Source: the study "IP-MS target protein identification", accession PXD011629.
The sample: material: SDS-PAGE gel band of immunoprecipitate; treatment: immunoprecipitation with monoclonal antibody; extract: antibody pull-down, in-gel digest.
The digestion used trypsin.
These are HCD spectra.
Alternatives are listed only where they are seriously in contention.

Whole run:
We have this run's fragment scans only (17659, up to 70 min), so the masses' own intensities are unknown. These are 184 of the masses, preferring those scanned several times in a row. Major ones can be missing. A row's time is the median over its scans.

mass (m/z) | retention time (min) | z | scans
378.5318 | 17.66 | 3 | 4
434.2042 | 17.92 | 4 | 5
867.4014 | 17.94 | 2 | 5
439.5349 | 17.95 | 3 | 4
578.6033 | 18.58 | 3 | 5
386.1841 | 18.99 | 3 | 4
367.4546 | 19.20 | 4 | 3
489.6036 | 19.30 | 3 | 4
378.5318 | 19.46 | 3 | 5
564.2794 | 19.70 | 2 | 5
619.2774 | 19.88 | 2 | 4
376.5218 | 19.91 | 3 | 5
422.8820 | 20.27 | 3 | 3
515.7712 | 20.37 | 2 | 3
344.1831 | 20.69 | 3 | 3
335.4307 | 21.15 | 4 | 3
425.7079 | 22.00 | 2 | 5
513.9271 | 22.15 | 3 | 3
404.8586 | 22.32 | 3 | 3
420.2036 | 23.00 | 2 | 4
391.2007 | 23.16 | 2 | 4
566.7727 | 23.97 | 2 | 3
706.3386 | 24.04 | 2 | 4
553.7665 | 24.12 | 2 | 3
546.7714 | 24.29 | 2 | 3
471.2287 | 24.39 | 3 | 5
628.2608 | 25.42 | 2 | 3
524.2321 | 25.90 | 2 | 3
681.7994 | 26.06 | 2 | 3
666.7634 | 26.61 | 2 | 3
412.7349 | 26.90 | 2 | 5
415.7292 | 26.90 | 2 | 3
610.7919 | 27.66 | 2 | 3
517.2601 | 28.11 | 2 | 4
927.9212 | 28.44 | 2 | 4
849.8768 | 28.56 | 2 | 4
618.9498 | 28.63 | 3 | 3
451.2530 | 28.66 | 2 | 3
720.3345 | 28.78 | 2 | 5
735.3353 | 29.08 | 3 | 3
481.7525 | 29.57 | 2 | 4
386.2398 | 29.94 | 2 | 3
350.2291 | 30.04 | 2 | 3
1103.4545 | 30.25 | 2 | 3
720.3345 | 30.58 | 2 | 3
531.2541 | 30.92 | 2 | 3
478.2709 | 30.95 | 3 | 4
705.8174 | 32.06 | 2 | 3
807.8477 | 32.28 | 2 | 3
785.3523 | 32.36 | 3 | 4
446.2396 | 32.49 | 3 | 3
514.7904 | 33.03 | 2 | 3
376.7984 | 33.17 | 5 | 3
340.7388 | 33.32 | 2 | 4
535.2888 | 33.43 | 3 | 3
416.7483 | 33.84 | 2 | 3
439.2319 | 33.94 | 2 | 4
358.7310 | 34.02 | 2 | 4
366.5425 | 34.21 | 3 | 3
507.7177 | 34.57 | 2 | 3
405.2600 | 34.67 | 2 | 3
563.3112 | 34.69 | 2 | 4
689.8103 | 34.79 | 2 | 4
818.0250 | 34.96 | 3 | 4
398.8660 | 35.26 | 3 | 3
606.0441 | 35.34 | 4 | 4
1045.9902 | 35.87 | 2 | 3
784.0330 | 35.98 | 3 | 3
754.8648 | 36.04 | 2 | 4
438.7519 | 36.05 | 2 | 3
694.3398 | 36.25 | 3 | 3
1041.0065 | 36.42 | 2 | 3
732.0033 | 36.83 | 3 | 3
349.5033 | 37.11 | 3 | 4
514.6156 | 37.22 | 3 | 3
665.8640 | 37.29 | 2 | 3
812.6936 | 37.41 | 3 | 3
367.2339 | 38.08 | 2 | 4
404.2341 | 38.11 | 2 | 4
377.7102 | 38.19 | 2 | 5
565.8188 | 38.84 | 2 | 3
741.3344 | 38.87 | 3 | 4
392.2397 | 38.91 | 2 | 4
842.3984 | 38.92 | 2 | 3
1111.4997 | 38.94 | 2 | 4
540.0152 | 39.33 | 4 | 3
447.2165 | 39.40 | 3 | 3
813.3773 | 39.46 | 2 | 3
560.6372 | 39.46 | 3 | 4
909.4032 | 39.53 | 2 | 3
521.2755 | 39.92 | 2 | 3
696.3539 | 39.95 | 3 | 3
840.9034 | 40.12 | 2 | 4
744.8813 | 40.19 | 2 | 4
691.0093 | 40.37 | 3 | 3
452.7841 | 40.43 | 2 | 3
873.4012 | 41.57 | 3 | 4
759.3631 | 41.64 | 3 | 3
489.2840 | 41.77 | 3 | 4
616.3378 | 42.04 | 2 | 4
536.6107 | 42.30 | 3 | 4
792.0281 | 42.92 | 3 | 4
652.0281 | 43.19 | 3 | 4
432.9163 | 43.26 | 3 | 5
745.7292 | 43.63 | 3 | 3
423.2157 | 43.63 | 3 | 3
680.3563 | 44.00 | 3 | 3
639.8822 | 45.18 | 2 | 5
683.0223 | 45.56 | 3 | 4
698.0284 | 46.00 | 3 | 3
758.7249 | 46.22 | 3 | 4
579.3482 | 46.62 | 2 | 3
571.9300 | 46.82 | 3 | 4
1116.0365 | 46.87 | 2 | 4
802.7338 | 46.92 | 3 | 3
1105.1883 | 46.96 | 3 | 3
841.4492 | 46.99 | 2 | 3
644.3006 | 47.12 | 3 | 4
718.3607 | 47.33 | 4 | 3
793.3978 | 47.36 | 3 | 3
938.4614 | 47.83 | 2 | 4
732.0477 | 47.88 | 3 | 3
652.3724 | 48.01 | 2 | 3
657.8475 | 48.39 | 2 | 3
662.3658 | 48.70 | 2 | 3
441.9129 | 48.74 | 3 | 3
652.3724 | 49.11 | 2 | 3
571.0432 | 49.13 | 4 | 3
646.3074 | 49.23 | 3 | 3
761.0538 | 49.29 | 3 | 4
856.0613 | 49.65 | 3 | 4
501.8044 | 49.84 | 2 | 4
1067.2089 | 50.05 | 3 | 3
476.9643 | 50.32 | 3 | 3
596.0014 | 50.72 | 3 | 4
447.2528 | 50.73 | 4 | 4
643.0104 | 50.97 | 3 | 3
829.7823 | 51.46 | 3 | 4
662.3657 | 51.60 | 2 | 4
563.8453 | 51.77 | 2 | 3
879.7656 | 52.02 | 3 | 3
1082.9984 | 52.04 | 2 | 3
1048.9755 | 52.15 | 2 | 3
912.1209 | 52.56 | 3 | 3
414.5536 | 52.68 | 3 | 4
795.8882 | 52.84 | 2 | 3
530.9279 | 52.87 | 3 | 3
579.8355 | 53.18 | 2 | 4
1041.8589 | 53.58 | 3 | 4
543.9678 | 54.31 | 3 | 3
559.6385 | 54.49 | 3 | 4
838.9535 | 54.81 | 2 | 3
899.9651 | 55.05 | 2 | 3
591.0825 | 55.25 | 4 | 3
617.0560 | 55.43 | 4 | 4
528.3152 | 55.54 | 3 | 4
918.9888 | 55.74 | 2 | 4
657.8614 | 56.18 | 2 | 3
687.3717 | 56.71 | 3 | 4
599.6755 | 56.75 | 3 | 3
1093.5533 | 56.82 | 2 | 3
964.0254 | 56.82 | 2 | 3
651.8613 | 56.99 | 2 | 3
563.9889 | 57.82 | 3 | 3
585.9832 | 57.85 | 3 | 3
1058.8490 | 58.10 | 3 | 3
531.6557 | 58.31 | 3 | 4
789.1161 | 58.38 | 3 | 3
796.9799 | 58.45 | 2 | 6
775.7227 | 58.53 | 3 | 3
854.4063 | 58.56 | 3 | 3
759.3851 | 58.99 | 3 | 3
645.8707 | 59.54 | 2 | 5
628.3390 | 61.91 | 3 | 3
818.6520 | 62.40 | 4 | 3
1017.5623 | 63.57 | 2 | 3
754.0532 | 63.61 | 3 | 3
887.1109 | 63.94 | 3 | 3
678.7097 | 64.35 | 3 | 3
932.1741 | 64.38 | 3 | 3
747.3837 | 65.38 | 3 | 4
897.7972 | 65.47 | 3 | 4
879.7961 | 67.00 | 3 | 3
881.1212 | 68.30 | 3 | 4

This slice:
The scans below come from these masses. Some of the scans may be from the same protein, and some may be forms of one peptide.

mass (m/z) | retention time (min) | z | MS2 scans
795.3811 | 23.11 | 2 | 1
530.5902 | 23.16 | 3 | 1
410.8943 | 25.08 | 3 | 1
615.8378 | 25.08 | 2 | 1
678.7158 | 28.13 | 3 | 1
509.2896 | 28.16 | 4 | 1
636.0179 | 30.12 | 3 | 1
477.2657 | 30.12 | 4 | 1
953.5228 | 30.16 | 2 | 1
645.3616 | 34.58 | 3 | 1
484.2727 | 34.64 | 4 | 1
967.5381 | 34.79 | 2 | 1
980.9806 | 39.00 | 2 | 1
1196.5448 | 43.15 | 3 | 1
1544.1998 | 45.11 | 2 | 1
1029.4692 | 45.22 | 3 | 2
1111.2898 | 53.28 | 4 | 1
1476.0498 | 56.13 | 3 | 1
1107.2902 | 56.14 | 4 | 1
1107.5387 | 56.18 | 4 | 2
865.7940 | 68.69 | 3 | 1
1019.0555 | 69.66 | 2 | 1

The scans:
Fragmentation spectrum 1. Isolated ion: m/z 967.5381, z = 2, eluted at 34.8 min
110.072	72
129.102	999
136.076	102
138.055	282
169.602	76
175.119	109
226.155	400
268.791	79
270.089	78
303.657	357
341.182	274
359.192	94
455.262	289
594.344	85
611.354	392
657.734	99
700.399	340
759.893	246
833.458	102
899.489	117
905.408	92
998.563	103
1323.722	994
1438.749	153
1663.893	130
Annotated peaks: y(1)+ +R 175.12; y(6)+ 700.40; y(8)+ +AQ 899.49; y(9)+ +V 998.56; y(12)+ +PVE 1323.72; y(13)+ +D 1438.75; y(15)+ +PK 1663.89; b(6)+ 611.35; internal PKD 341.18
Leading candidate: AAKPKDPVEVAQPSEVLR (0.90)
From: ETS-related transcription factor Elf-1 (ELF1, P32519, Homo sapiens)

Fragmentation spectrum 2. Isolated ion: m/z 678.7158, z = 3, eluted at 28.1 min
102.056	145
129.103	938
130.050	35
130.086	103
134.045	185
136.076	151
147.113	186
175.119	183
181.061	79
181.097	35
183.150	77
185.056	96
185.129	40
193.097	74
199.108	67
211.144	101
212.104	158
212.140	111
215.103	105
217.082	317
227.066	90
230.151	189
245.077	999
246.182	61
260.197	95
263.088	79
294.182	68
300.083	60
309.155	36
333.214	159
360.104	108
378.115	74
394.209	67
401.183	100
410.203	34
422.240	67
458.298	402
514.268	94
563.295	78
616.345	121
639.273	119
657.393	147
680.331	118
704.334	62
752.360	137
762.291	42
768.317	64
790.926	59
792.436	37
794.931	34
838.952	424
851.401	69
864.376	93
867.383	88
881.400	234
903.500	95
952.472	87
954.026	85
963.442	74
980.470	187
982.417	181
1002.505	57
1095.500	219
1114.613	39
Annotated peaks: y(1)+ +K 147.11; y(2)+ +V 246.18; y(3)+ +S 333.21; y(6)+ +PNI 657.39; y(11)+ 1114.61; y(16)++ 838.95; b(2)+ +KT 230.15; b(15)++ 794.93; y(1)-H2O+ 129.10; y(1)-NH3+ 130.09; b(2)-H2O+ 212.14; b(8)-NH3+ 903.50
Leading candidate: KTKPPRPDSPATTPNISVK (0.90)
From: ETS-related transcription factor Elf-1 (ELF1, P32519, Homo sapiens)

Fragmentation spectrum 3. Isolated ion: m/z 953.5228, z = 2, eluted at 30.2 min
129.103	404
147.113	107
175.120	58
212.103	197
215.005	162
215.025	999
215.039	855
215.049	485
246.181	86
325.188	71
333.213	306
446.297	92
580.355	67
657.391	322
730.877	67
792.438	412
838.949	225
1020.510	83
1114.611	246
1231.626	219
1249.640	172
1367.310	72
Compared with scan 2, this peptide measures about 128.09 Da lighter. Recurring here: scan 2's y(1)+, y(2)+, y(3)+, y(6)+, y(11)+ and y(16)++. Moved by the same mass, divided by the ion's charge: scan 2's b(15)++ to 730.88 (b(14)++ here).
Annotated peaks: y(1)+ +K 147.11; y(2)+ +V 246.18; y(3)+ +S 333.21; y(4)+ +I 446.30; y(6)+ +PN 657.39; y(11)+ 1114.61; y(16)++ 838.95; b(5)+ 580.36; b(7)+ +PD 792.44; b(14)++ 730.88; y(1)-H2O+ 129.10; internal PN 212.10; internal PNI 325.19
Leading candidate: TKPPRPDSPATTPNISVK (0.90)
From: ETS-related transcription factor Elf-1 (ELF1, P32519, Homo sapiens)

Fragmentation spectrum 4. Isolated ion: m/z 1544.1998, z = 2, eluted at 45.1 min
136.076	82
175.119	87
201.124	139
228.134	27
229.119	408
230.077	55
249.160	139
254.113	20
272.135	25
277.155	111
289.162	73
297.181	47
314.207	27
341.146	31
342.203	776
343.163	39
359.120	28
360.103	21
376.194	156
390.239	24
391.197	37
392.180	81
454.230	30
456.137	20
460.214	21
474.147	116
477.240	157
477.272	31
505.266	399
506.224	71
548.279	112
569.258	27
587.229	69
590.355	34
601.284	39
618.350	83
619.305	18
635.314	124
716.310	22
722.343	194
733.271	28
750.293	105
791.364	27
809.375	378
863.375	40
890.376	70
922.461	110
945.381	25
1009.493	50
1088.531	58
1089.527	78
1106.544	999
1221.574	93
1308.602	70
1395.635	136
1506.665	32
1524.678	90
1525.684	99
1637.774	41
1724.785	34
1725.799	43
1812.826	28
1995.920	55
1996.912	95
Annotated peaks: y(1)+ +R 175.12; y(2)+ +N 289.16; y(3)+ +S 376.19; y(4)+ +T 477.24; y(5)+ +A 548.28; y(6)+ +S 635.31; y(7)+ +S 722.34; y(8)+ +S 809.38; y(9)+ +L 922.46; y(10)+ +S 1009.49; y(11)+ +P 1106.54; y(12)+ +D 1221.57; y(13)+ +S 1308.60; y(14)+ +S 1395.64; y(15)+ +E 1524.68; y(16)+ +I 1637.77; y(17)+ +S 1724.79; y(20)+ +PSS 1995.92; b(2)+ +DL 229.12; b(3)+ +I 342.20; b(4)+ +Y 505.27; b(5)+ +I 618.35; y(2)-NH3+ 272.14; y(4)-NH3+ 460.21; y(8)-H2O+ 791.36; y(11)-H2O+ 1088.53; y(11)-NH3+ 1089.53; y(15)-H2O+ 1506.67; a(2)+ 201.12; a(3)+ 314.21; a(4)+ 477.27; a(5)+ 590.36; internal IN 228.13; internal ND 230.08; internal IY-CO 249.16; internal IY 277.16; internal IND 343.16; internal NDE 359.12; internal DED 360.10; internal LIY 390.24; internal YIN 391.20; internal NDED 474.15; internal YIND 506.22; internal PSSSIE 601.28; imm Y 136.08; y(15)+ iso1 1525.68; y(17)+ iso1 1725.80; y(20)+ iso1 1996.91
Leading candidate: DLIYINDEDPSSSIESSDPSLSSSATSNR via the M+1 peak (0.98)
From: ETS-related transcription factor Elf-1 (ELF1, P32519, Homo sapiens)

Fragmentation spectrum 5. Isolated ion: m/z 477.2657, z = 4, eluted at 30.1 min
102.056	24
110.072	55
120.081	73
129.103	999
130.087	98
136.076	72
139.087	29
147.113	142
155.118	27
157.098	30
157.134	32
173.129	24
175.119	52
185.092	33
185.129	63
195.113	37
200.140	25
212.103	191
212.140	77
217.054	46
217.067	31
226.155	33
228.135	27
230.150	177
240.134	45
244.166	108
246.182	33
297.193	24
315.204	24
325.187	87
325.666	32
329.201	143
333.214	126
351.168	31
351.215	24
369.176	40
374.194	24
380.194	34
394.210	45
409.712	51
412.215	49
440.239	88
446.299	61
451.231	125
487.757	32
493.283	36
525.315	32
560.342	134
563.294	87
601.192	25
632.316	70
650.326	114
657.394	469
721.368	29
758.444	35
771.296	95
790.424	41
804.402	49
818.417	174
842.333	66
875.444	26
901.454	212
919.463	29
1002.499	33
The same neutral mass as scan 3, in a different charge state and at about the same time. Shared peaks include scan 3's y(1)+, y(2)+, y(3)+, y(4)+ and y(6)+.
Annotated peaks: y(1)+ +K 147.11; y(2)+ +V 246.18; y(3)+ +S 333.21; y(4)+ +I 446.30; y(5)+ +N 560.34; y(6)+ +P 657.39; y(6)++ 329.20; y(7)+ +T 758.44; y(15)++ 790.42; b(2)+ +TK 230.15; b(8)++ 440.24; y(1)-H2O+ 129.10; y(1)-NH3+ 130.09; y(3)-H2O+ 315.20; b(2)-H2O+ 212.14; internal PNI 325.19; internal PPR 351.22; internal PPRPD 563.29; internal PPRPDS 650.33
Leading candidate: TKPPRPDSPATTPNISVK (0.99)
From: ETS-related transcription factor Elf-1 (ELF1, P32519, Homo sapiens)

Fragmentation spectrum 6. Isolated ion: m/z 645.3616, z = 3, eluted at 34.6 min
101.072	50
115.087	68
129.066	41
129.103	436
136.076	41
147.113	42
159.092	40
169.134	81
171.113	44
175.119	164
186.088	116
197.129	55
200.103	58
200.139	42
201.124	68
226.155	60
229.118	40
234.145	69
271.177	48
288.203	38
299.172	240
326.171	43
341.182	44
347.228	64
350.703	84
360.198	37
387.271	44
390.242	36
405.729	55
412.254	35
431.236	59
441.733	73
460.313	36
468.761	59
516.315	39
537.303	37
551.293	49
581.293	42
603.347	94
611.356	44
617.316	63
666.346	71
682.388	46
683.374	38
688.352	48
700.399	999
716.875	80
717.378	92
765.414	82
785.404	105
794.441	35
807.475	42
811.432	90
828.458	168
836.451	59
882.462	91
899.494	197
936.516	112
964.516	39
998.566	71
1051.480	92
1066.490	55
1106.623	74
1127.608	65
Same neutral mass as scan 1, at another charge and at about the same time. Shared peaks include scan 1's b(6)+, y(1)+, y(6)+, y(8)+ and y(9)+.
Annotated peaks: y(1)+ +R 175.12; y(2)+ +L 288.20; y(3)+ +V 387.27; y(4)+ +E 516.32; y(5)+ +S 603.35; y(6)+ +P 700.40; y(6)++ 350.70; y(7)+ +Q 828.46; y(8)+ +A 899.49; y(9)+ +V 998.57; y(10)+ +E 1127.61; b(3)+ +AAK 271.18; b(6)+ +PKD 611.36; b(8)+ +PV 807.48; b(9)+ +E 936.52; b(9)++ 468.76; b(11)+ +VA 1106.62; y(6)-H2O+ 682.39; y(6)-NH3+ 683.37; y(7)-NH3+ 811.43; y(7)-H2O++ 405.73; y(8)-NH3+ 882.46; a(2)+ 115.09; internal PV-CO 169.13; internal VA 171.11; internal PV 197.13; internal AQ 200.10; internal AK 200.14; internal VE-CO 201.12; internal KP 226.16; internal VE 229.12; internal VAQ 299.17; internal PVE 326.17; internal PKD 341.18; internal PKDPV 537.30; internal PKDPVE 666.35; imm Q 101.07
Leading candidate: AAKPKDPVEVAQPSEVLR (0.99)
From: ETS-related transcription factor Elf-1 (ELF1, P32519, Homo sapiens)

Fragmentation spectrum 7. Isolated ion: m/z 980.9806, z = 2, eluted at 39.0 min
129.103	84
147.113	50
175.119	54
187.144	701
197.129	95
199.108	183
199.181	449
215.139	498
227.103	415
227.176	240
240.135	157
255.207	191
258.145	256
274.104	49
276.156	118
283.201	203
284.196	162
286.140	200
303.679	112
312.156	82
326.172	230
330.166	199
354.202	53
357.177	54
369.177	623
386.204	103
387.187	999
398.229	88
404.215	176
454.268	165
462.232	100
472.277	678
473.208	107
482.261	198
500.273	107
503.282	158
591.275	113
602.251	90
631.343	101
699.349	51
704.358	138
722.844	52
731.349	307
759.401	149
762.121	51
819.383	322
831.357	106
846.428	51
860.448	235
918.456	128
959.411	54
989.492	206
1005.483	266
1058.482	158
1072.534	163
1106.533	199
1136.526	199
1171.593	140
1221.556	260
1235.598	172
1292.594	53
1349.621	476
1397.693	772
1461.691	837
Annotated peaks: y(1)+ +K 147.11; y(2)+ +E 276.16; y(3)+ +Q 404.22; y(4)+ +V 503.28; y(5)+ +Q 631.34; y(6)+ +Q 759.40; y(7)+ +T 860.45; y(8)+ +E 989.49; y(9)+ +M(ox) 1136.53; y(10)+ +V 1235.60; y(12)+ +PE 1461.69; y(12)++ 731.35; b(2)+ +TL 215.14; b(3)+ +D 330.17; b(4)+ +G 387.19; b(5)+ +I 500.27; y(1)-H2O+ 129.10; y(2)-H2O+ 258.15; y(3)-H2O+ 386.20; y(9)-CH4SO+ 1072.53; y(10)-CH4SO+ 1171.59; y(12)-CH4SO+ 1397.69; y(12)-CH4SO++ 699.35; b(2)-H2O+ 197.13; b(3)-H2O+ 312.16; b(4)-H2O+ 369.18; b(5)-H2O+ 482.26; a(2)+ 187.14; a(5)+ 472.28; internal PE-CO 199.11; internal PE 227.10; internal LDG 286.14; internal PEV 326.17; internal VQE 357.18; internal PEVM(ox) 473.21; internal PEVM(ox)E 602.25
Leading candidate: TLDGIPEVM(ox)ETQQVQEK (0.99)
From: ETS-related transcription factor Elf-1 (ELF1, P32519, Homo sapiens)

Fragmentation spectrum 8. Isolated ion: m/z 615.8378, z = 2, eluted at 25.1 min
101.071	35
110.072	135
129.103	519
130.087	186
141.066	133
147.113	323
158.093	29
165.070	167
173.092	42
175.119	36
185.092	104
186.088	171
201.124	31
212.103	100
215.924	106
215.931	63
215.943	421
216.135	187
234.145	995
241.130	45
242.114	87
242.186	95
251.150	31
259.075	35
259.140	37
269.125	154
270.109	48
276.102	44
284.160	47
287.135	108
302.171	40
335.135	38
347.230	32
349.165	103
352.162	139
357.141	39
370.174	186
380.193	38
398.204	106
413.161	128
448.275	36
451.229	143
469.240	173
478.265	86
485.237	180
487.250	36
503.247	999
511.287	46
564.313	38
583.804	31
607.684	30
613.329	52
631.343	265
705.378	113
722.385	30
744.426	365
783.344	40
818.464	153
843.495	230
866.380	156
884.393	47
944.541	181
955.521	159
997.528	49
Annotated peaks: y(1)+ +K 147.11; y(2)+ +S 234.15; y(5)+ +PGN(deam) 503.25; y(6)+ +K 631.34; y(7)+ +L 744.43; y(8)+ +V 843.50; y(9)+ +T 944.54; b(3)+ +GGA 186.09; b(4)+ +T 287.14; b(6)+ +TV 487.25; b(11)+ 997.53; y(1)-H2O+ 129.10; y(1)-NH3+ 130.09; y(2)-H2O+ 216.14; y(5)-H2O+ 485.24; y(6)-H2O+ 613.33; b(4)-H2O+ 269.13; b(5)-H2O+ 370.17; b(6)-H2O+ 469.24; a(3)+ 158.09; a(4)+ 259.14; internal AT 173.09; internal TV 201.12; internal LK 242.19; internal PGN(deam) 270.11; internal TTV-H2O 284.16; internal TTV 302.17; internal PGN(deam)S 357.14; internal KPGN(deam) 398.20
Leading candidate: GGATTVLKPGN(deam)SK (0.99)
From: ETS-related transcription factor Elf-1 (ELF1, P32519, Homo sapiens)

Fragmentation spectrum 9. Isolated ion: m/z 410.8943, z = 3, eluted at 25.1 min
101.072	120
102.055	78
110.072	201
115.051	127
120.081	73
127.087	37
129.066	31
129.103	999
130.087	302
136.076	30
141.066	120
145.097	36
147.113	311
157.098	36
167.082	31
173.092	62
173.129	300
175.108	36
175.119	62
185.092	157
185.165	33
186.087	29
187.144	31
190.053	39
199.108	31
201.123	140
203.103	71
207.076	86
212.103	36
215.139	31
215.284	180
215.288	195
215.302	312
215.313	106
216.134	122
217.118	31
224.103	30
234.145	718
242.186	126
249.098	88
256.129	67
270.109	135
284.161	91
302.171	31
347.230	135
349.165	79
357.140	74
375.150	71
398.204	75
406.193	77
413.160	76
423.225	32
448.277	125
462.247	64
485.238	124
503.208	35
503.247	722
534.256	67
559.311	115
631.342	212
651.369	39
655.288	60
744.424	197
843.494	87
The same neutral mass as scan 8, in a different charge state and at about the same time. Recurring here: that scan's b(3)+, y(1)+, y(2)+, y(5)+, y(6)+, y(7)+ and y(8)+.
Annotated peaks: y(1)+ +K 147.11; y(2)+ +S 234.15; y(4)+ +GN(deam) 406.19; y(5)+ +P 503.25; y(6)+ +K 631.34; y(7)+ +L 744.42; y(8)+ +V 843.49; b(2)+ +GG 115.05; b(3)+ +A 186.09; y(1)-H2O+ 129.10; y(1)-NH3+ 130.09; y(2)-H2O+ 216.13; y(2)-NH3+ 217.12; y(5)-H2O+ 485.24; internal PGN(deam) 270.11; internal TTV-H2O 284.16; internal TTV 302.17; internal PGN(deam)S 357.14; internal KPGN(deam) 398.20
Leading candidate: GGATTVLKPGN(deam)SK (0.99)
From: ETS-related transcription factor Elf-1 (ELF1, P32519, Homo sapiens)

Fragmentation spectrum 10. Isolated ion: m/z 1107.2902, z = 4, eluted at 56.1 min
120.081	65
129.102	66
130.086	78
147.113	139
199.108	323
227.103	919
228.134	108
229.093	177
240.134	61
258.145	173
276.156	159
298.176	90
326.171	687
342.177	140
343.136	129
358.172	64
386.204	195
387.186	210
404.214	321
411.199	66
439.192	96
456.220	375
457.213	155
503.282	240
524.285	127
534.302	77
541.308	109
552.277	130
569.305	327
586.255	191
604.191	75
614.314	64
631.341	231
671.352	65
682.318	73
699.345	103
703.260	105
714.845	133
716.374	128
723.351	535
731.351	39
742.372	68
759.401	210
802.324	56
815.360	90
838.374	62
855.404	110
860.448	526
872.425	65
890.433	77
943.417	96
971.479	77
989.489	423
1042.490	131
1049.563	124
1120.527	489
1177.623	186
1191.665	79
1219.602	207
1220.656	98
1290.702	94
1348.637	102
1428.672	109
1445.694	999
Relative to scan 7, this peptide measures about 2465.19 Da heavier. The peaks in common include that scan's y(1)+, y(2)+, y(3)+, y(4)+, y(5)+, y(6)+, y(7)+ and y(8)+.
Annotated peaks: y(1)+ +K 147.11; y(2)+ +E 276.16; y(3)+ +Q 404.21; y(4)+ +V 503.28; y(5)+ +Q 631.34; y(6)+ +Q 759.40; y(7)+ +T 860.45; y(8)+ +E 989.49; y(9)+ +M 1120.53; y(10)+ +V 1219.60; y(11)+ +E 1348.64; y(12)+ +P 1445.69; y(12)++ 723.35; b(2)+ +IN 228.13; b(3)+ +N 342.18; b(4)+ +N 456.22; b(5)+ +I 569.31; b(6)+ +F 716.37; b(8)+ +SS 890.43; y(1)-H2O+ 129.10; y(1)-NH3+ 130.09; y(2)-H2O+ 258.15; y(3)-H2O+ 386.20; y(3)-NH3+ 387.19; y(5)-NH3+ 614.31; y(6)-NH3+ 742.37; y(8)-H2O+ 971.48; y(12)-NH3+ 1428.67; b(4)-NH3+ 439.19; b(5)-NH3+ 552.28; b(6)-NH3+ 699.35; b(8)-H2O+ 872.43; a(5)+ 541.31; internal PE-CO 199.11; internal PE 227.10; internal NN 229.09; internal PVT 298.18; internal PEV 326.17; internal NNN 343.14; internal TQQ 358.17; internal PEVM 457.21; internal PVTHV 534.30; internal PEVME 586.26; internal PEDDM(ox) 604.19; internal PEDDM(ox)V 703.26; imm F 120.08
Leading candidate: INNNIFSSPEDDM(ox)VVAPVTHVSVTLDGIPEVMETQQVQEK (0.90)
From: ETS-related transcription factor Elf-1 (ELF1, P32519, Homo sapiens)

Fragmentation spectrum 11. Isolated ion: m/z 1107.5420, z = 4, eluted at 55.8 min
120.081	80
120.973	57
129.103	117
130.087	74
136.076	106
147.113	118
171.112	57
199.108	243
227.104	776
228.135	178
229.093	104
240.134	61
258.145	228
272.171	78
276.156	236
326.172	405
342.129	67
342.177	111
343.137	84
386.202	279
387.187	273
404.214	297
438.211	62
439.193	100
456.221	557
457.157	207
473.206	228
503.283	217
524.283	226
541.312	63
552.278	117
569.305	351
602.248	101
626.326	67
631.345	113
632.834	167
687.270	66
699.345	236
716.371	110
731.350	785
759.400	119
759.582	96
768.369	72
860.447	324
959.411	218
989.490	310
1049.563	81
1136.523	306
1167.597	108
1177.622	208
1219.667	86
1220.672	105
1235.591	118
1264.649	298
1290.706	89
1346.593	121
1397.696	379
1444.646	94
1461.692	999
Annotated peaks: y(1)+ +K 147.11; y(2)+ +E 276.16; y(3)+ +Q 404.21; y(4)+ +V 503.28; y(5)+ +Q 631.35; y(6)+ +Q 759.40; y(7)+ +T 860.45; y(8)+ +E 989.49; y(9)+ +M(ox) 1136.52; y(10)+ +V 1235.59; y(12)+ +PE 1461.69; y(12)++ 731.35; b(2)+ +IN 228.14; b(3)+ +N 342.18; b(4)+ +N 456.22; b(5)+ +I 569.31; b(6)+ +F 716.37; b(12)+ 1346.59; y(1)-H2O+ 129.10; y(1)-NH3+ 130.09; y(2)-H2O+ 258.15; y(3)-H2O+ 386.20; y(3)-NH3+ 387.19; y(12)-CH4SO+ 1397.70; b(4)-H2O+ 438.21; b(4)-NH3+ 439.19; b(5)-NH3+ 552.28; b(6)-NH3+ 699.35; a(5)+ 541.31; internal VA 171.11; internal PE-CO 199.11; internal PE 227.10; internal NN 229.09; internal PEV 326.17; internal PED 342.13; internal NNN 343.14; internal PEDD 457.16; internal PEVM(ox) 473.21; internal PEVM(ox)E 602.25; internal PEDDMV 687.27; imm F 120.08
Leading candidate: INNNIFSSPEDDMVVAPVTHVSVTLDGIPEVM(ox)ETQQVQEK via the M+1 peak (0.90)
From: ETS-related transcription factor Elf-1 (ELF1, P32519, Homo sapiens)

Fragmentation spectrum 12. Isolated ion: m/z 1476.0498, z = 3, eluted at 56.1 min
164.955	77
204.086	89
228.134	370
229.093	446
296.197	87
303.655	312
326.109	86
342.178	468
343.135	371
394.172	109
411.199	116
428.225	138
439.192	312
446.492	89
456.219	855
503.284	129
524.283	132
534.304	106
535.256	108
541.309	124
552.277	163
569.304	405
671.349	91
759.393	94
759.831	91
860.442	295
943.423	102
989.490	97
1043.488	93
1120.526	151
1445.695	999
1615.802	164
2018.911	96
The same neutral mass as scan 10, at another charge and at about the same time. Shared peaks include that scan's b(4)+, b(5)+, y(4)+, y(6)+, y(7)+, y(8)+, y(9)+ and y(12)+.
Annotated peaks: y(4)+ 503.28; y(6)+ +QQ 759.39; y(7)+ +T 860.44; y(8)+ +E 989.49; y(9)+ +M 1120.53; y(12)+ +PEV 1445.70; y(14)+ +GI 1615.80; b(2)+ +IN 228.13; b(3)+ +N 342.18; b(4)+ +N 456.22; b(5)+ +I 569.30; b(4)-NH3+ 439.19; b(5)-NH3+ 552.28; a(4)+ 428.23; a(5)+ 541.31; internal NN 229.09; internal NNN 343.14; internal PVTHV 534.30
Leading candidate: INNNIFSSPEDDM(ox)VVAPVTHVSVTLDGIPEVMETQQVQEK (0.90)
From: ETS-related transcription factor Elf-1 (ELF1, P32519, Homo sapiens)

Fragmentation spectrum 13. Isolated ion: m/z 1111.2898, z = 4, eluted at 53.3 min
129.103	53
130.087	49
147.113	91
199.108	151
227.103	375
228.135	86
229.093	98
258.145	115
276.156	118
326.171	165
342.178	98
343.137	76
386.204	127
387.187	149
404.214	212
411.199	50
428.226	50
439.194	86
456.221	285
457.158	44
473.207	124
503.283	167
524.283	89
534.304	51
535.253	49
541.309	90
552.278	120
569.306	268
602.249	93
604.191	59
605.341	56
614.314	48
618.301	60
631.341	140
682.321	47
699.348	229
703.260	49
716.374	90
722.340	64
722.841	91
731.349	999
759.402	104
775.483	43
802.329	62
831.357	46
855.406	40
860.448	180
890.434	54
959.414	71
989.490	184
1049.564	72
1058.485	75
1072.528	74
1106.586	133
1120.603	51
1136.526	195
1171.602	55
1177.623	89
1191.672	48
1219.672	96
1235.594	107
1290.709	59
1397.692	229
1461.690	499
Against scan 10, this peptide measures about 16.00 Da heavier. The peaks in common include that scan's y(1)+, y(2)+, y(3)+, y(4)+, y(5)+, y(6)+, y(7)+ and y(8)+. Shifted by that mass, divided by the ion's charge: scan 10's y(9)+ to 1136.53, y(10)+ to 1235.59, y(12)+ to 1461.69, y(12)++ to 731.35.
Annotated peaks: y(1)+ +K 147.11; y(2)+ +E 276.16; y(3)+ +Q 404.21; y(4)+ +V 503.28; y(5)+ +Q 631.34; y(6)+ +Q 759.40; y(7)+ +T 860.45; y(8)+ +E 989.49; y(9)+ +M(ox) 1136.53; y(10)+ +V 1235.59; y(10)++ 618.30; y(12)+ +PE 1461.69; y(12)++ 731.35; b(2)+ +IN 228.14; b(3)+ +N 342.18; b(4)+ +N 456.22; b(5)+ +I 569.31; b(6)+ +F 716.37; b(8)+ +SS 890.43; y(1)-H2O+ 129.10; y(1)-NH3+ 130.09; y(2)-H2O+ 258.15; y(3)-H2O+ 386.20; y(3)-NH3+ 387.19; y(5)-NH3+ 614.31; y(9)-CH4SO+ 1072.53; y(10)-CH4SO+ 1171.60; y(12)-CH4SO+ 1397.69; y(12)-H2O++ 722.34; y(12)-NH3++ 722.84; b(4)-NH3+ 439.19; b(5)-NH3+ 552.28; b(6)-NH3+ 699.35; a(4)+ 428.23; a(5)+ 541.31; internal PE-CO 199.11; internal PE 227.10; internal NN 229.09; internal PEV 326.17; internal NNN 343.14; internal PEDD 457.16; internal PEVM(ox) 473.21; internal PVTHV 534.30; internal PEVM(ox)E 602.25; internal PEDDM(ox) 604.19; internal PEDDM(ox)V 703.26
Leading candidate: INNNIFSSPEDDM(ox)VVAPVTHVSVTLDGIPEVM(ox)ETQQVQEK (0.90)
From: ETS-related transcription factor Elf-1 (ELF1, P32519, Homo sapiens)

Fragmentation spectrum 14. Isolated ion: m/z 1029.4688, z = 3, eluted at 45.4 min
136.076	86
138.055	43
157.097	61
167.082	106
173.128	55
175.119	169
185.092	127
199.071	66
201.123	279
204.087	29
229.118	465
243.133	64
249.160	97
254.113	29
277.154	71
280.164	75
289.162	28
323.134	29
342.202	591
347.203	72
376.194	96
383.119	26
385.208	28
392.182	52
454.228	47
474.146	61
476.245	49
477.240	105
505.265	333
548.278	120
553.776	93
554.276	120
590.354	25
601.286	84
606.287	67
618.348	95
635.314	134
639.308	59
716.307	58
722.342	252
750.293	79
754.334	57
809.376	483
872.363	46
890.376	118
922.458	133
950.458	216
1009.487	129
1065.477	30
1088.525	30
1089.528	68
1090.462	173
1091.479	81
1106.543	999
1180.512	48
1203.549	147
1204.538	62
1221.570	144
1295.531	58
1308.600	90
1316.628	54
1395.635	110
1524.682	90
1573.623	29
Annotated peaks: y(1)+ +R 175.12; y(2)+ +N 289.16; y(3)+ +S 376.19; y(4)+ +T 477.24; y(5)+ +A 548.28; y(6)+ +S 635.31; y(7)+ +S 722.34; y(8)+ +S 809.38; y(9)+ +L 922.46; y(10)+ +S 1009.49; y(11)+ +P 1106.54; y(11)++ 553.78; y(12)+ +D 1221.57; y(13)+ +S 1308.60; y(14)+ +S 1395.64; y(15)+ +E 1524.68; b(2)+ +DL 229.12; b(3)+ +I 342.20; b(4)+ +Y 505.27; b(5)+ +I 618.35; b(9)+ 1091.48; y(11)-H2O+ 1088.53; y(12)-H2O+ 1203.55; y(12)-NH3+ 1204.54; y(15)-NH3++ 754.33; a(2)+ 201.12; a(5)+ 590.35; internal PS-CO 157.10; internal PS-H2O 167.08; internal PS 185.09; internal IE 243.13; internal IY-CO 249.16; internal IY 277.15; internal PSLS 385.21; internal NDED 474.15; internal PSSSIE 601.29; imm Y 136.08; y(11)++ iso1 554.28
Leading candidate: DLIYINDEDPSSSIESSDPSLSSSATSNR (0.99)
From: ETS-related transcription factor Elf-1 (ELF1, P32519, Homo sapiens)

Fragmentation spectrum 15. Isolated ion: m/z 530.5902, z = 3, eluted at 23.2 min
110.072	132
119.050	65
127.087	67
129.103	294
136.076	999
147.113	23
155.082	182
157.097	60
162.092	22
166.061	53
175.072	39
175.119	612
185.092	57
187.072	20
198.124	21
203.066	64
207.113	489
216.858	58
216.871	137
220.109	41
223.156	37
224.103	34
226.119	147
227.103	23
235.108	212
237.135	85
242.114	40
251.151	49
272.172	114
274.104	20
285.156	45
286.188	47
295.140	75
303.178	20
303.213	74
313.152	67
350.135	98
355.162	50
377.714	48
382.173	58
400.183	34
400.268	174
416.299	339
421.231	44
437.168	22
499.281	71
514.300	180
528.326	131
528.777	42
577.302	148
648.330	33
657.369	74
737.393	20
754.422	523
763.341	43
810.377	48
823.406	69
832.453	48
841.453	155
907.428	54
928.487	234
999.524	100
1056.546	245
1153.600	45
Annotated peaks: y(1)+ +R 175.12; y(2)+ +K 303.21; y(3)+ +P 400.27; y(4)+ +Q 528.33; y(5)+ +E 657.37; y(6)+ +P 754.42; y(6)++ 377.71; y(7)+ +S 841.45; y(7)++ 421.23; y(8)+ +S 928.49; y(9)+ +A 999.52; y(10)+ +G 1056.55; y(10)++ 528.78; y(11)+ +P 1153.60; y(11)++ 577.30; b(2)+ +YA 235.11; b(3)+ +D 350.14; b(4)+ +S 437.17; y(2)-NH3+ 286.19; y(6)-NH3+ 737.39; a(2)+ 207.11; internal PG-CO 127.09; internal PG 155.08; internal SP-CO 157.10; internal SS 175.07; internal SP 185.09; internal AD 187.07; internal QP-CO 198.12; internal DS 203.07; internal SPG-H2O 224.10; internal QP 226.12; internal PE 227.10; internal SPG 242.11; internal ADS 274.10; internal SPGA 313.15; internal PEQ 355.16; internal PGASS 400.18; imm Y 136.08
Leading candidate: YADSPGASSPEQPKR (0.99)
From: ETS-related transcription factor Elf-1 (ELF1, P32519, Homo sapiens)

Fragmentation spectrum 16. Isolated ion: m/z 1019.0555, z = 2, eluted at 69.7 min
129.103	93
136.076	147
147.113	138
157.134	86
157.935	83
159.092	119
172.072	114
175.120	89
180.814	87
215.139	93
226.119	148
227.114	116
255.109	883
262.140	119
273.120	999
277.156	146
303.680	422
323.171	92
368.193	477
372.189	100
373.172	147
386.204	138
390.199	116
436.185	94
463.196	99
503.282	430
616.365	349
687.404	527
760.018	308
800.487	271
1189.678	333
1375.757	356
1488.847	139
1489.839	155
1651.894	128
Annotated peaks: y(1)+ +K 147.11; y(2)+ +D 262.14; y(3)+ +Q 390.20; y(4)+ +L 503.28; y(5)+ +L 616.37; y(6)+ +A 687.40; y(7)+ +L 800.49; y(10)+ +EFL 1189.68; y(11)+ +W 1375.76; y(12)+ +L 1488.85; y(13)+ +Y 1651.89; b(2)+ +GN 172.07; b(3)+ +T 273.12; b(4)+ +I 386.20; y(1)-H2O+ 129.10; y(3)-H2O+ 372.19; y(3)-NH3+ 373.17; b(3)-H2O+ 255.11; b(4)-H2O+ 368.19; internal TI 215.14; internal IY 277.16; internal WEF 463.20; imm Y 136.08; imm W 159.09; y(12)+ iso1 1489.84
Leading candidate: GNTIYLWEFLLALLQDK (0.99)
From: ETS-related transcription factor Elf-1 (ELF1, P32519, Homo sapiens)

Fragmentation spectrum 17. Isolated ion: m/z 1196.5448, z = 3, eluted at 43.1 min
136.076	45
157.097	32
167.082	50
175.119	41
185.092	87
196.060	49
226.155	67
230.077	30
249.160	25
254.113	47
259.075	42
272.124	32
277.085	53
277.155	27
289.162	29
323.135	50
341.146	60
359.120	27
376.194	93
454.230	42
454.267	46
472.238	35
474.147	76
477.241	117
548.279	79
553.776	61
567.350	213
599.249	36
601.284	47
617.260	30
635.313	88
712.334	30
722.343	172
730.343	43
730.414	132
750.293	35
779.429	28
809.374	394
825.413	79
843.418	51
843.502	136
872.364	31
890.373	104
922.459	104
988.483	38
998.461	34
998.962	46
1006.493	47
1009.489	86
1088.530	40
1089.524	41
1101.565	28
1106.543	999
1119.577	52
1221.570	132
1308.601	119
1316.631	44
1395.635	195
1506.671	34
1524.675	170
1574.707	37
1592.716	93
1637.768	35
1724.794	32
Compared with scan 14, this peptide measures about 501.23 Da heavier. The peaks in common include scan 14's y(9)+, y(10)+, y(11)+, y(11)++, y(12)+, y(13)+, y(14)+ and y(15)+. Shifted by that mass: that scan's b(2)+ to 730.34 (b(6)+ here), b(4)+ to 1006.49 (b(8)+ here), b(5)+ to 1119.58 (b(9)+ here), b(9)+ to 1592.72 (b(13)+ here).
Annotated peaks: y(1)+ +R 175.12; y(2)+ +N 289.16; y(3)+ +S 376.19; y(4)+ +T 477.24; y(5)+ +A 548.28; y(6)+ +S 635.31; y(7)+ +S 722.34; y(8)+ +S 809.37; y(9)+ +L 922.46; y(10)+ +S 1009.49; y(11)+ +P 1106.54; y(11)++ 553.78; y(12)+ +D 1221.57; y(13)+ +S 1308.60; y(14)+ +S 1395.64; y(15)+ +E 1524.68; y(16)+ +I 1637.77; y(17)+ +S 1724.79; y(20)++ +PSS 998.46; b(2)+ +EM(ox) 277.09; b(5)+ +PKD 617.26; b(6)+ +L 730.34; b(8)+ +IY 1006.49; b(9)+ +I 1119.58; b(13)+ 1592.72; y(11)-H2O+ 1088.53; y(11)-NH3+ 1089.52; y(15)-H2O+ 1506.67; b(2)-H2O+ 259.08; b(5)-H2O+ 599.25; b(6)-H2O+ 712.33; b(7)-CH4SO+ 779.43; b(7)-H2O+ 825.41; b(8)-H2O+ 988.48; b(9)-H2O+ 1101.57; b(13)-H2O+ 1574.71; internal PS-CO 157.10; internal PS-H2O 167.08; internal PS 185.09; internal PK 226.16; internal ND 230.08; internal IY-CO 249.16; internal PSS-H2O 254.11; internal PSS 272.12; internal IY 277.16; internal NDE 359.12; internal PKDL 454.27; internal PSSSI 472.24; internal NDED 474.15; internal PKDLI 567.35; internal PSSSIE 601.28; internal PKDLIY 730.41; imm Y 136.08; y(20)++ iso1 998.96
Leading candidate: EM(ox)PKDLIYINDEDPSSSIESSDPSLSSSATSNR (0.99)
From: ETS-related transcription factor Elf-1 (ELF1, P32519, Homo sapiens)

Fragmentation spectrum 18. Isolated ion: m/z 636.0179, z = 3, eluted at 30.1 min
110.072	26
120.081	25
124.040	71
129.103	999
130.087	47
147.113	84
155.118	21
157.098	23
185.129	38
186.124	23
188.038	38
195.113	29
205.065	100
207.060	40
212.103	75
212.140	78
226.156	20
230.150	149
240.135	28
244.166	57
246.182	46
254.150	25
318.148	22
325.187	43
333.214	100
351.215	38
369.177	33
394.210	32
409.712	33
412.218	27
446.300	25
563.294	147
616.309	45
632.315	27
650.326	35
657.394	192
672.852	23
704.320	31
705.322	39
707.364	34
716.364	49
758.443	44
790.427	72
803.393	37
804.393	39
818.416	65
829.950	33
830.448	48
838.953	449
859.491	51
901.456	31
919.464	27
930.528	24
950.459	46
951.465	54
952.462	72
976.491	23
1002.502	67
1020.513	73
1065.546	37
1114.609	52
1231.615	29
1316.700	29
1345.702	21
Same neutral mass as scan 3, at another charge and at about the same time. The peaks in common include scan 3's y(1)+, y(2)+, y(3)+, y(4)+, y(6)+, y(11)+ and y(16)++.
Annotated peaks: y(1)+ +K 147.11; y(2)+ +V 246.18; y(3)+ +S 333.21; y(4)+ +I 446.30; y(6)+ +PN 657.39; y(7)+ +T 758.44; y(8)+ +T 859.49; y(9)+ +A 930.53; y(11)+ +SP 1114.61; y(15)++ 790.43; y(16)++ +P 838.95; b(2)+ +TK 230.15; y(1)-H2O+ 129.10; y(1)-NH3+ 130.09; y(16)-H2O++ 829.95; y(16)-NH3++ 830.45; b(2)-H2O+ 212.14; internal PNI 325.19; internal PPR 351.22; internal PNIS 412.22; internal PPRPD 563.29; internal PPRPDS 650.33
Leading candidate: TKPPRPDSPATTPNISVK (0.99)
From: ETS-related transcription factor Elf-1 (ELF1, P32519, Homo sapiens)

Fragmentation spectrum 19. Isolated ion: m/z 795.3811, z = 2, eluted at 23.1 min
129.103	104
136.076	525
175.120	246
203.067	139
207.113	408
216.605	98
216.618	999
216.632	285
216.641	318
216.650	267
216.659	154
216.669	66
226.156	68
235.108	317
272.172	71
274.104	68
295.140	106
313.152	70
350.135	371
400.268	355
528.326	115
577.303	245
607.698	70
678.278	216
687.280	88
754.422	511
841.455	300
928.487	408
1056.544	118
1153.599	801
Same neutral mass as scan 15, in a different charge state and at about the same time. Recurring here: scan 15's y(3)+, y(4)+, y(6)+, y(7)+, y(8)+, y(10)+, y(11)+ and y(11)++.
Annotated peaks: y(1)+ +R 175.12; y(3)+ +PK 400.27; y(4)+ +Q 528.33; y(6)+ +PE 754.42; y(7)+ +S 841.46; y(8)+ +S 928.49; y(10)+ +GA 1056.54; y(11)+ +P 1153.60; y(11)++ 577.30; b(2)+ +YA 235.11; b(3)+ +D 350.14; a(2)+ 207.11; internal DS 203.07; internal PK 226.16; internal ADS 274.10; internal SPGA 313.15; imm Y 136.08
Leading candidate: YADSPGASSPEQPKR (0.99)
From: ETS-related transcription factor Elf-1 (ELF1, P32519, Homo sapiens)

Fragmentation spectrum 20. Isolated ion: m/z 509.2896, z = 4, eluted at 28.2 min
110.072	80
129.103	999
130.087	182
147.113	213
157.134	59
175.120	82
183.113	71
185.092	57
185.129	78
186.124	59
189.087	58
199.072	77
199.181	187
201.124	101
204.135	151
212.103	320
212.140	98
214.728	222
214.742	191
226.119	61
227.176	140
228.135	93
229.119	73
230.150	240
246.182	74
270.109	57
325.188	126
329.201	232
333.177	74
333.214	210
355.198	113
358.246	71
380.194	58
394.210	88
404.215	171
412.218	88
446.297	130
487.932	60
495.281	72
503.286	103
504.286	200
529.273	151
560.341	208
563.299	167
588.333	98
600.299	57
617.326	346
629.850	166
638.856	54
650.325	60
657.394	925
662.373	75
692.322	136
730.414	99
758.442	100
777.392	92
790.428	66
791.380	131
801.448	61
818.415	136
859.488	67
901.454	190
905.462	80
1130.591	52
Same neutral mass as scan 2, in a different charge state and at about the same time. Shared peaks include scan 2's b(2)+, y(1)+, y(2)+, y(3)+ and y(6)+.
Annotated peaks: y(1)+ +K 147.11; y(2)+ +V 246.18; y(3)+ +S 333.21; y(4)+ +I 446.30; y(5)+ +N 560.34; y(6)+ +P 657.39; y(6)++ 329.20; y(7)+ +T 758.44; y(8)+ +T 859.49; y(15)++ 790.43; b(2)+ +KT 230.15; b(3)+ +K 358.25; b(9)++ 504.29; b(11)++ +PA 588.33; b(12)++ +T 638.86; y(1)-H2O+ 129.10; y(1)-NH3+ 130.09; b(2)-H2O+ 212.14; b(9)-H2O++ 495.28; b(12)-H2O++ 629.85; internal PNI 325.19; internal PNIS 412.22; internal PPRPDS 650.33
Leading candidate: KTKPPRPDSPATTPNISVK (0.99)
From: ETS-related transcription factor Elf-1 (ELF1, P32519, Homo sapiens)

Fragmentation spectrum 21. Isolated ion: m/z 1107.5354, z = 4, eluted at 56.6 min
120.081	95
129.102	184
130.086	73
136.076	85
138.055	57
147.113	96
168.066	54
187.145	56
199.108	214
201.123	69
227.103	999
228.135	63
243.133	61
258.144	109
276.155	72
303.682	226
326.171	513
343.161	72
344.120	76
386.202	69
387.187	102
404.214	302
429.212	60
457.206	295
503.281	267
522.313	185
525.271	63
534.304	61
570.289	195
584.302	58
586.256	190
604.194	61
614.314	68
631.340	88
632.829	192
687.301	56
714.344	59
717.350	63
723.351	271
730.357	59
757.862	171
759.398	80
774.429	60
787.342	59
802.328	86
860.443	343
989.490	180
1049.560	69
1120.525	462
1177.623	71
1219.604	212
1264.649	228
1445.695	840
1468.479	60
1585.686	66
Compared with scan 10, the neutral mass is about 0.98 Da heavier. Shared peaks include that scan's y(5)+, y(6)+, y(7)+, y(8)+, y(9)+, y(10)+, y(12)+ and y(12)++. Moved by the same mass: scan 10's b(3)+ to 343.16, b(4)+ to 457.21, b(5)+ to 570.29, b(6)+ to 717.35.
Annotated peaks: y(1)+ +K 147.11; y(2)+ +E 276.16; y(3)+ +Q 404.21; y(4)+ +V 503.28; y(5)+ +Q 631.34; y(6)+ +Q 759.40; y(7)+ +T 860.44; y(8)+ +E 989.49; y(9)+ +M 1120.53; y(10)+ +V 1219.60; y(12)+ +PE 1445.70; y(12)++ 723.35; b(2)+ +IN 228.14; b(3)+ +N(deam) 343.16; b(4)+ +N 457.21; b(5)+ +I 570.29; b(6)+ +F 717.35; y(1)-H2O+ 129.10; y(1)-NH3+ 130.09; y(2)-H2O+ 258.14; y(3)-H2O+ 386.20; y(3)-NH3+ 387.19; y(5)-NH3+ 614.31; y(12)-H2O++ 714.34; a(4)+ 429.21; internal PE-CO 199.11; internal VT 201.12; internal PE 227.10; internal PEV 326.17; internal NN(deam)N 344.12; internal PVTHV 534.30; internal PEVME 586.26; internal PEDDM(ox) 604.19; internal PEVMET 687.30; imm F 120.08
Leading candidate: INN(deam)NIFSSPEDDM(ox)VVAPVTHVSVTLDGIPEVMETQQVQEK (0.70); IN(deam)NNIFSSPEDDM(ox)VVAPVTHVSVTLDGIPEVMETQQVQEK (0.10); INNN(deam)IFSSPEDDM(ox)VVAPVTHVSVTLDGIPEVMETQQVQEK (0.05)
Positional isomers that this scan does not fully resolve.
From: ETS-related transcription factor Elf-1 (ELF1, P32519, Homo sapiens)

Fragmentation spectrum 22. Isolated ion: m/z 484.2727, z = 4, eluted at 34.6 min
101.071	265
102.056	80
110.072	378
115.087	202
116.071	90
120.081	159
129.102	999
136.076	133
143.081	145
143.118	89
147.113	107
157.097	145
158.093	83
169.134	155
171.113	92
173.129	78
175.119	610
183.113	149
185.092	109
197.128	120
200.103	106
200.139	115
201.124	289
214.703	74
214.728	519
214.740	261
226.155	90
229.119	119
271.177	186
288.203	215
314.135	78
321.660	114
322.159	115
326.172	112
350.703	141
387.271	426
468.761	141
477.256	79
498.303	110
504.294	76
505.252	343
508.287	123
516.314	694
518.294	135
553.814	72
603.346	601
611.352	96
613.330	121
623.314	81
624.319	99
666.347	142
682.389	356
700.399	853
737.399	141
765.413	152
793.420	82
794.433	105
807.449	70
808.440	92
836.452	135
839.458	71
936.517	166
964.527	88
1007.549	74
Same neutral mass as scan 1, in a different charge state and at about the same time. Shared peaks include that scan's b(6)+, y(1)+ and y(6)+.
Annotated peaks: y(1)+ +R 175.12; y(2)+ +L 288.20; y(3)+ +V 387.27; y(4)+ +E 516.31; y(5)+ +S 603.35; y(6)+ +P 700.40; y(6)++ 350.70; b(2)+ +AA 143.08; b(3)+ +K 271.18; b(6)+ +PKD 611.35; b(9)+ +PVE 936.52; b(9)++ 468.76; b(10)++ +V 518.29; b(11)++ +A 553.81; y(1)-NH3+ 158.09; y(4)-H2O+ 498.30; y(6)-H2O+ 682.39; a(2)+ 115.09; internal VA-CO 143.12; internal PS-CO 157.10; internal PV-CO 169.13; internal VA 171.11; internal PS 185.09; internal PV 197.13; internal AQ 200.10; internal AK 200.14; internal VE-CO 201.12; internal KP 226.16; internal VE 229.12; internal PSE 314.14; internal PVE 326.17; internal PKDPVE 666.35; imm Q 101.07; imm E 102.06
Leading candidate: AAKPKDPVEVAQPSEVLR (0.99)
From: ETS-related transcription factor Elf-1 (ELF1, P32519, Homo sapiens)

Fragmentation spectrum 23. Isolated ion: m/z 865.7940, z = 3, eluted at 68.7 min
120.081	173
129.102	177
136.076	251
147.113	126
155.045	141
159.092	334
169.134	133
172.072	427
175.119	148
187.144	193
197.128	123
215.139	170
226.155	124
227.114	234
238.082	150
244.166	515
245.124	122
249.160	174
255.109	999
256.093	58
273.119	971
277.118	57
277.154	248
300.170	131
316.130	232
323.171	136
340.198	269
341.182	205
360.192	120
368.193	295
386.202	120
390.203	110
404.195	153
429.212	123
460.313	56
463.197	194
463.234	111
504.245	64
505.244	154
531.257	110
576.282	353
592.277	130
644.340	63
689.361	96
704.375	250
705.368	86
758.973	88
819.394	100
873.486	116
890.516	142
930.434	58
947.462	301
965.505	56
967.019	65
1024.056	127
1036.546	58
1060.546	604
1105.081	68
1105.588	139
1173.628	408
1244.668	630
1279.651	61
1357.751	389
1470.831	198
Annotated peaks: y(1)+ +K 147.11; y(2)+ +P 244.17; y(3)+ +C(cam) 404.20; y(4)+ +T 505.24; y(5)+ +A 576.28; y(6)+ +K 704.38; y(8)+ +QD 947.46; y(9)+ +L 1060.55; y(10)+ +L 1173.63; y(11)+ +A 1244.67; y(12)+ +L 1357.75; y(13)+ +L 1470.83; y(16)++ +WEF 967.02; y(18)++ +YL 1105.08; b(2)+ +GN 172.07; b(3)+ +T 273.12; b(4)+ +I 386.20; y(1)-H2O+ 129.10; y(2)-H2O+ 226.16; y(8)-NH3+ 930.43; b(2)-NH3+ 155.05; b(3)-H2O+ 255.11; b(3)-NH3+ 256.09; b(4)-H2O+ 368.19; b(5)-H2O+ 531.26; b(6)-H2O+ 644.34; a(3)+ 245.12; internal TI-CO 187.14; internal TI-H2O 197.13; internal TI 215.14; internal IY-CO 249.16; internal EF 277.12; internal IY 277.15; internal LW 300.17; internal WE 316.13; internal EFL 390.20; internal LWE 429.21; internal WEF 463.20; internal YLW 463.23; internal YLWE 592.28; imm F 120.08; imm Y 136.08; imm W 159.09; y(18)++ iso1 1105.59
Leading candidate: GNTIYLWEFLLALLQDKATC(cam)PK via the M+1 peak (0.99)
From: ETS-related transcription factor Elf-1 (ELF1, P32519, Homo sapiens)

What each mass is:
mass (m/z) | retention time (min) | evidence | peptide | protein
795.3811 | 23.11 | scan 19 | YADSPGASSPEQPKR | ELF1
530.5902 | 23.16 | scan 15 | YADSPGASSPEQPKR | ELF1
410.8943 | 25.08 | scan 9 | GGATTVLKPGN(deam)SK | ELF1
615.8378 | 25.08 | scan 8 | GGATTVLKPGN(deam)SK | ELF1
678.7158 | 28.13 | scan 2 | KTKPPRPDSPATTPNISVK | ELF1
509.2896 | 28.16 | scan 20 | KTKPPRPDSPATTPNISVK | ELF1
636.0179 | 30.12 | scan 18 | TKPPRPDSPATTPNISVK | ELF1
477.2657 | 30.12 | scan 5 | TKPPRPDSPATTPNISVK | ELF1
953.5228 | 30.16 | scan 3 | TKPPRPDSPATTPNISVK | ELF1
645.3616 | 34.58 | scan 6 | AAKPKDPVEVAQPSEVLR | ELF1
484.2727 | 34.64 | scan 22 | AAKPKDPVEVAQPSEVLR | ELF1
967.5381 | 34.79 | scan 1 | AAKPKDPVEVAQPSEVLR | ELF1
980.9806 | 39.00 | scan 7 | TLDGIPEVM(ox)ETQQVQEK | ELF1
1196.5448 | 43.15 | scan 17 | EM(ox)PKDLIYINDEDPSSSIESSDPSLSSSATSNR | ELF1
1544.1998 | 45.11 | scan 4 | DLIYINDEDPSSSIESSDPSLSSSATSNR via the M+1 peak | ELF1
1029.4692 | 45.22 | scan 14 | DLIYINDEDPSSSIESSDPSLSSSATSNR | ELF1
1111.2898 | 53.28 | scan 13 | INNNIFSSPEDDM(ox)VVAPVTHVSVTLDGIPEVM(ox)ETQQVQEK | ELF1
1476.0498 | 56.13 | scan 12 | INNNIFSSPEDDM(ox)VVAPVTHVSVTLDGIPEVMETQQVQEK | ELF1
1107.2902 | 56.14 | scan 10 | INNNIFSSPEDDM(ox)VVAPVTHVSVTLDGIPEVMETQQVQEK | ELF1
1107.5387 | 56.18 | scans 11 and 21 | INNNIFSSPEDDMVVAPVTHVSVTLDGIPEVM(ox)ETQQVQEK via the M+1 peak | ELF1
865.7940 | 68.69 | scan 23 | GNTIYLWEFLLALLQDKATC(cam)PK via the M+1 peak | ELF1
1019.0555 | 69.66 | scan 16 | GNTIYLWEFLLALLQDK | ELF1

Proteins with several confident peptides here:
- Scans 1, 2, 3, 4, 5, 6, 7, 8, 9, 10, 11, 12, 13, 14, 15, 16, 17, 18, 19, 20, 21, 22 and 23: 11 peptides of ETS-related transcription factor Elf-1 (ELF1, P32519, Homo sapiens). These scans cover residues 120-174, 179-197, 205-226, 291-323 and 339-369 of its 619 residues.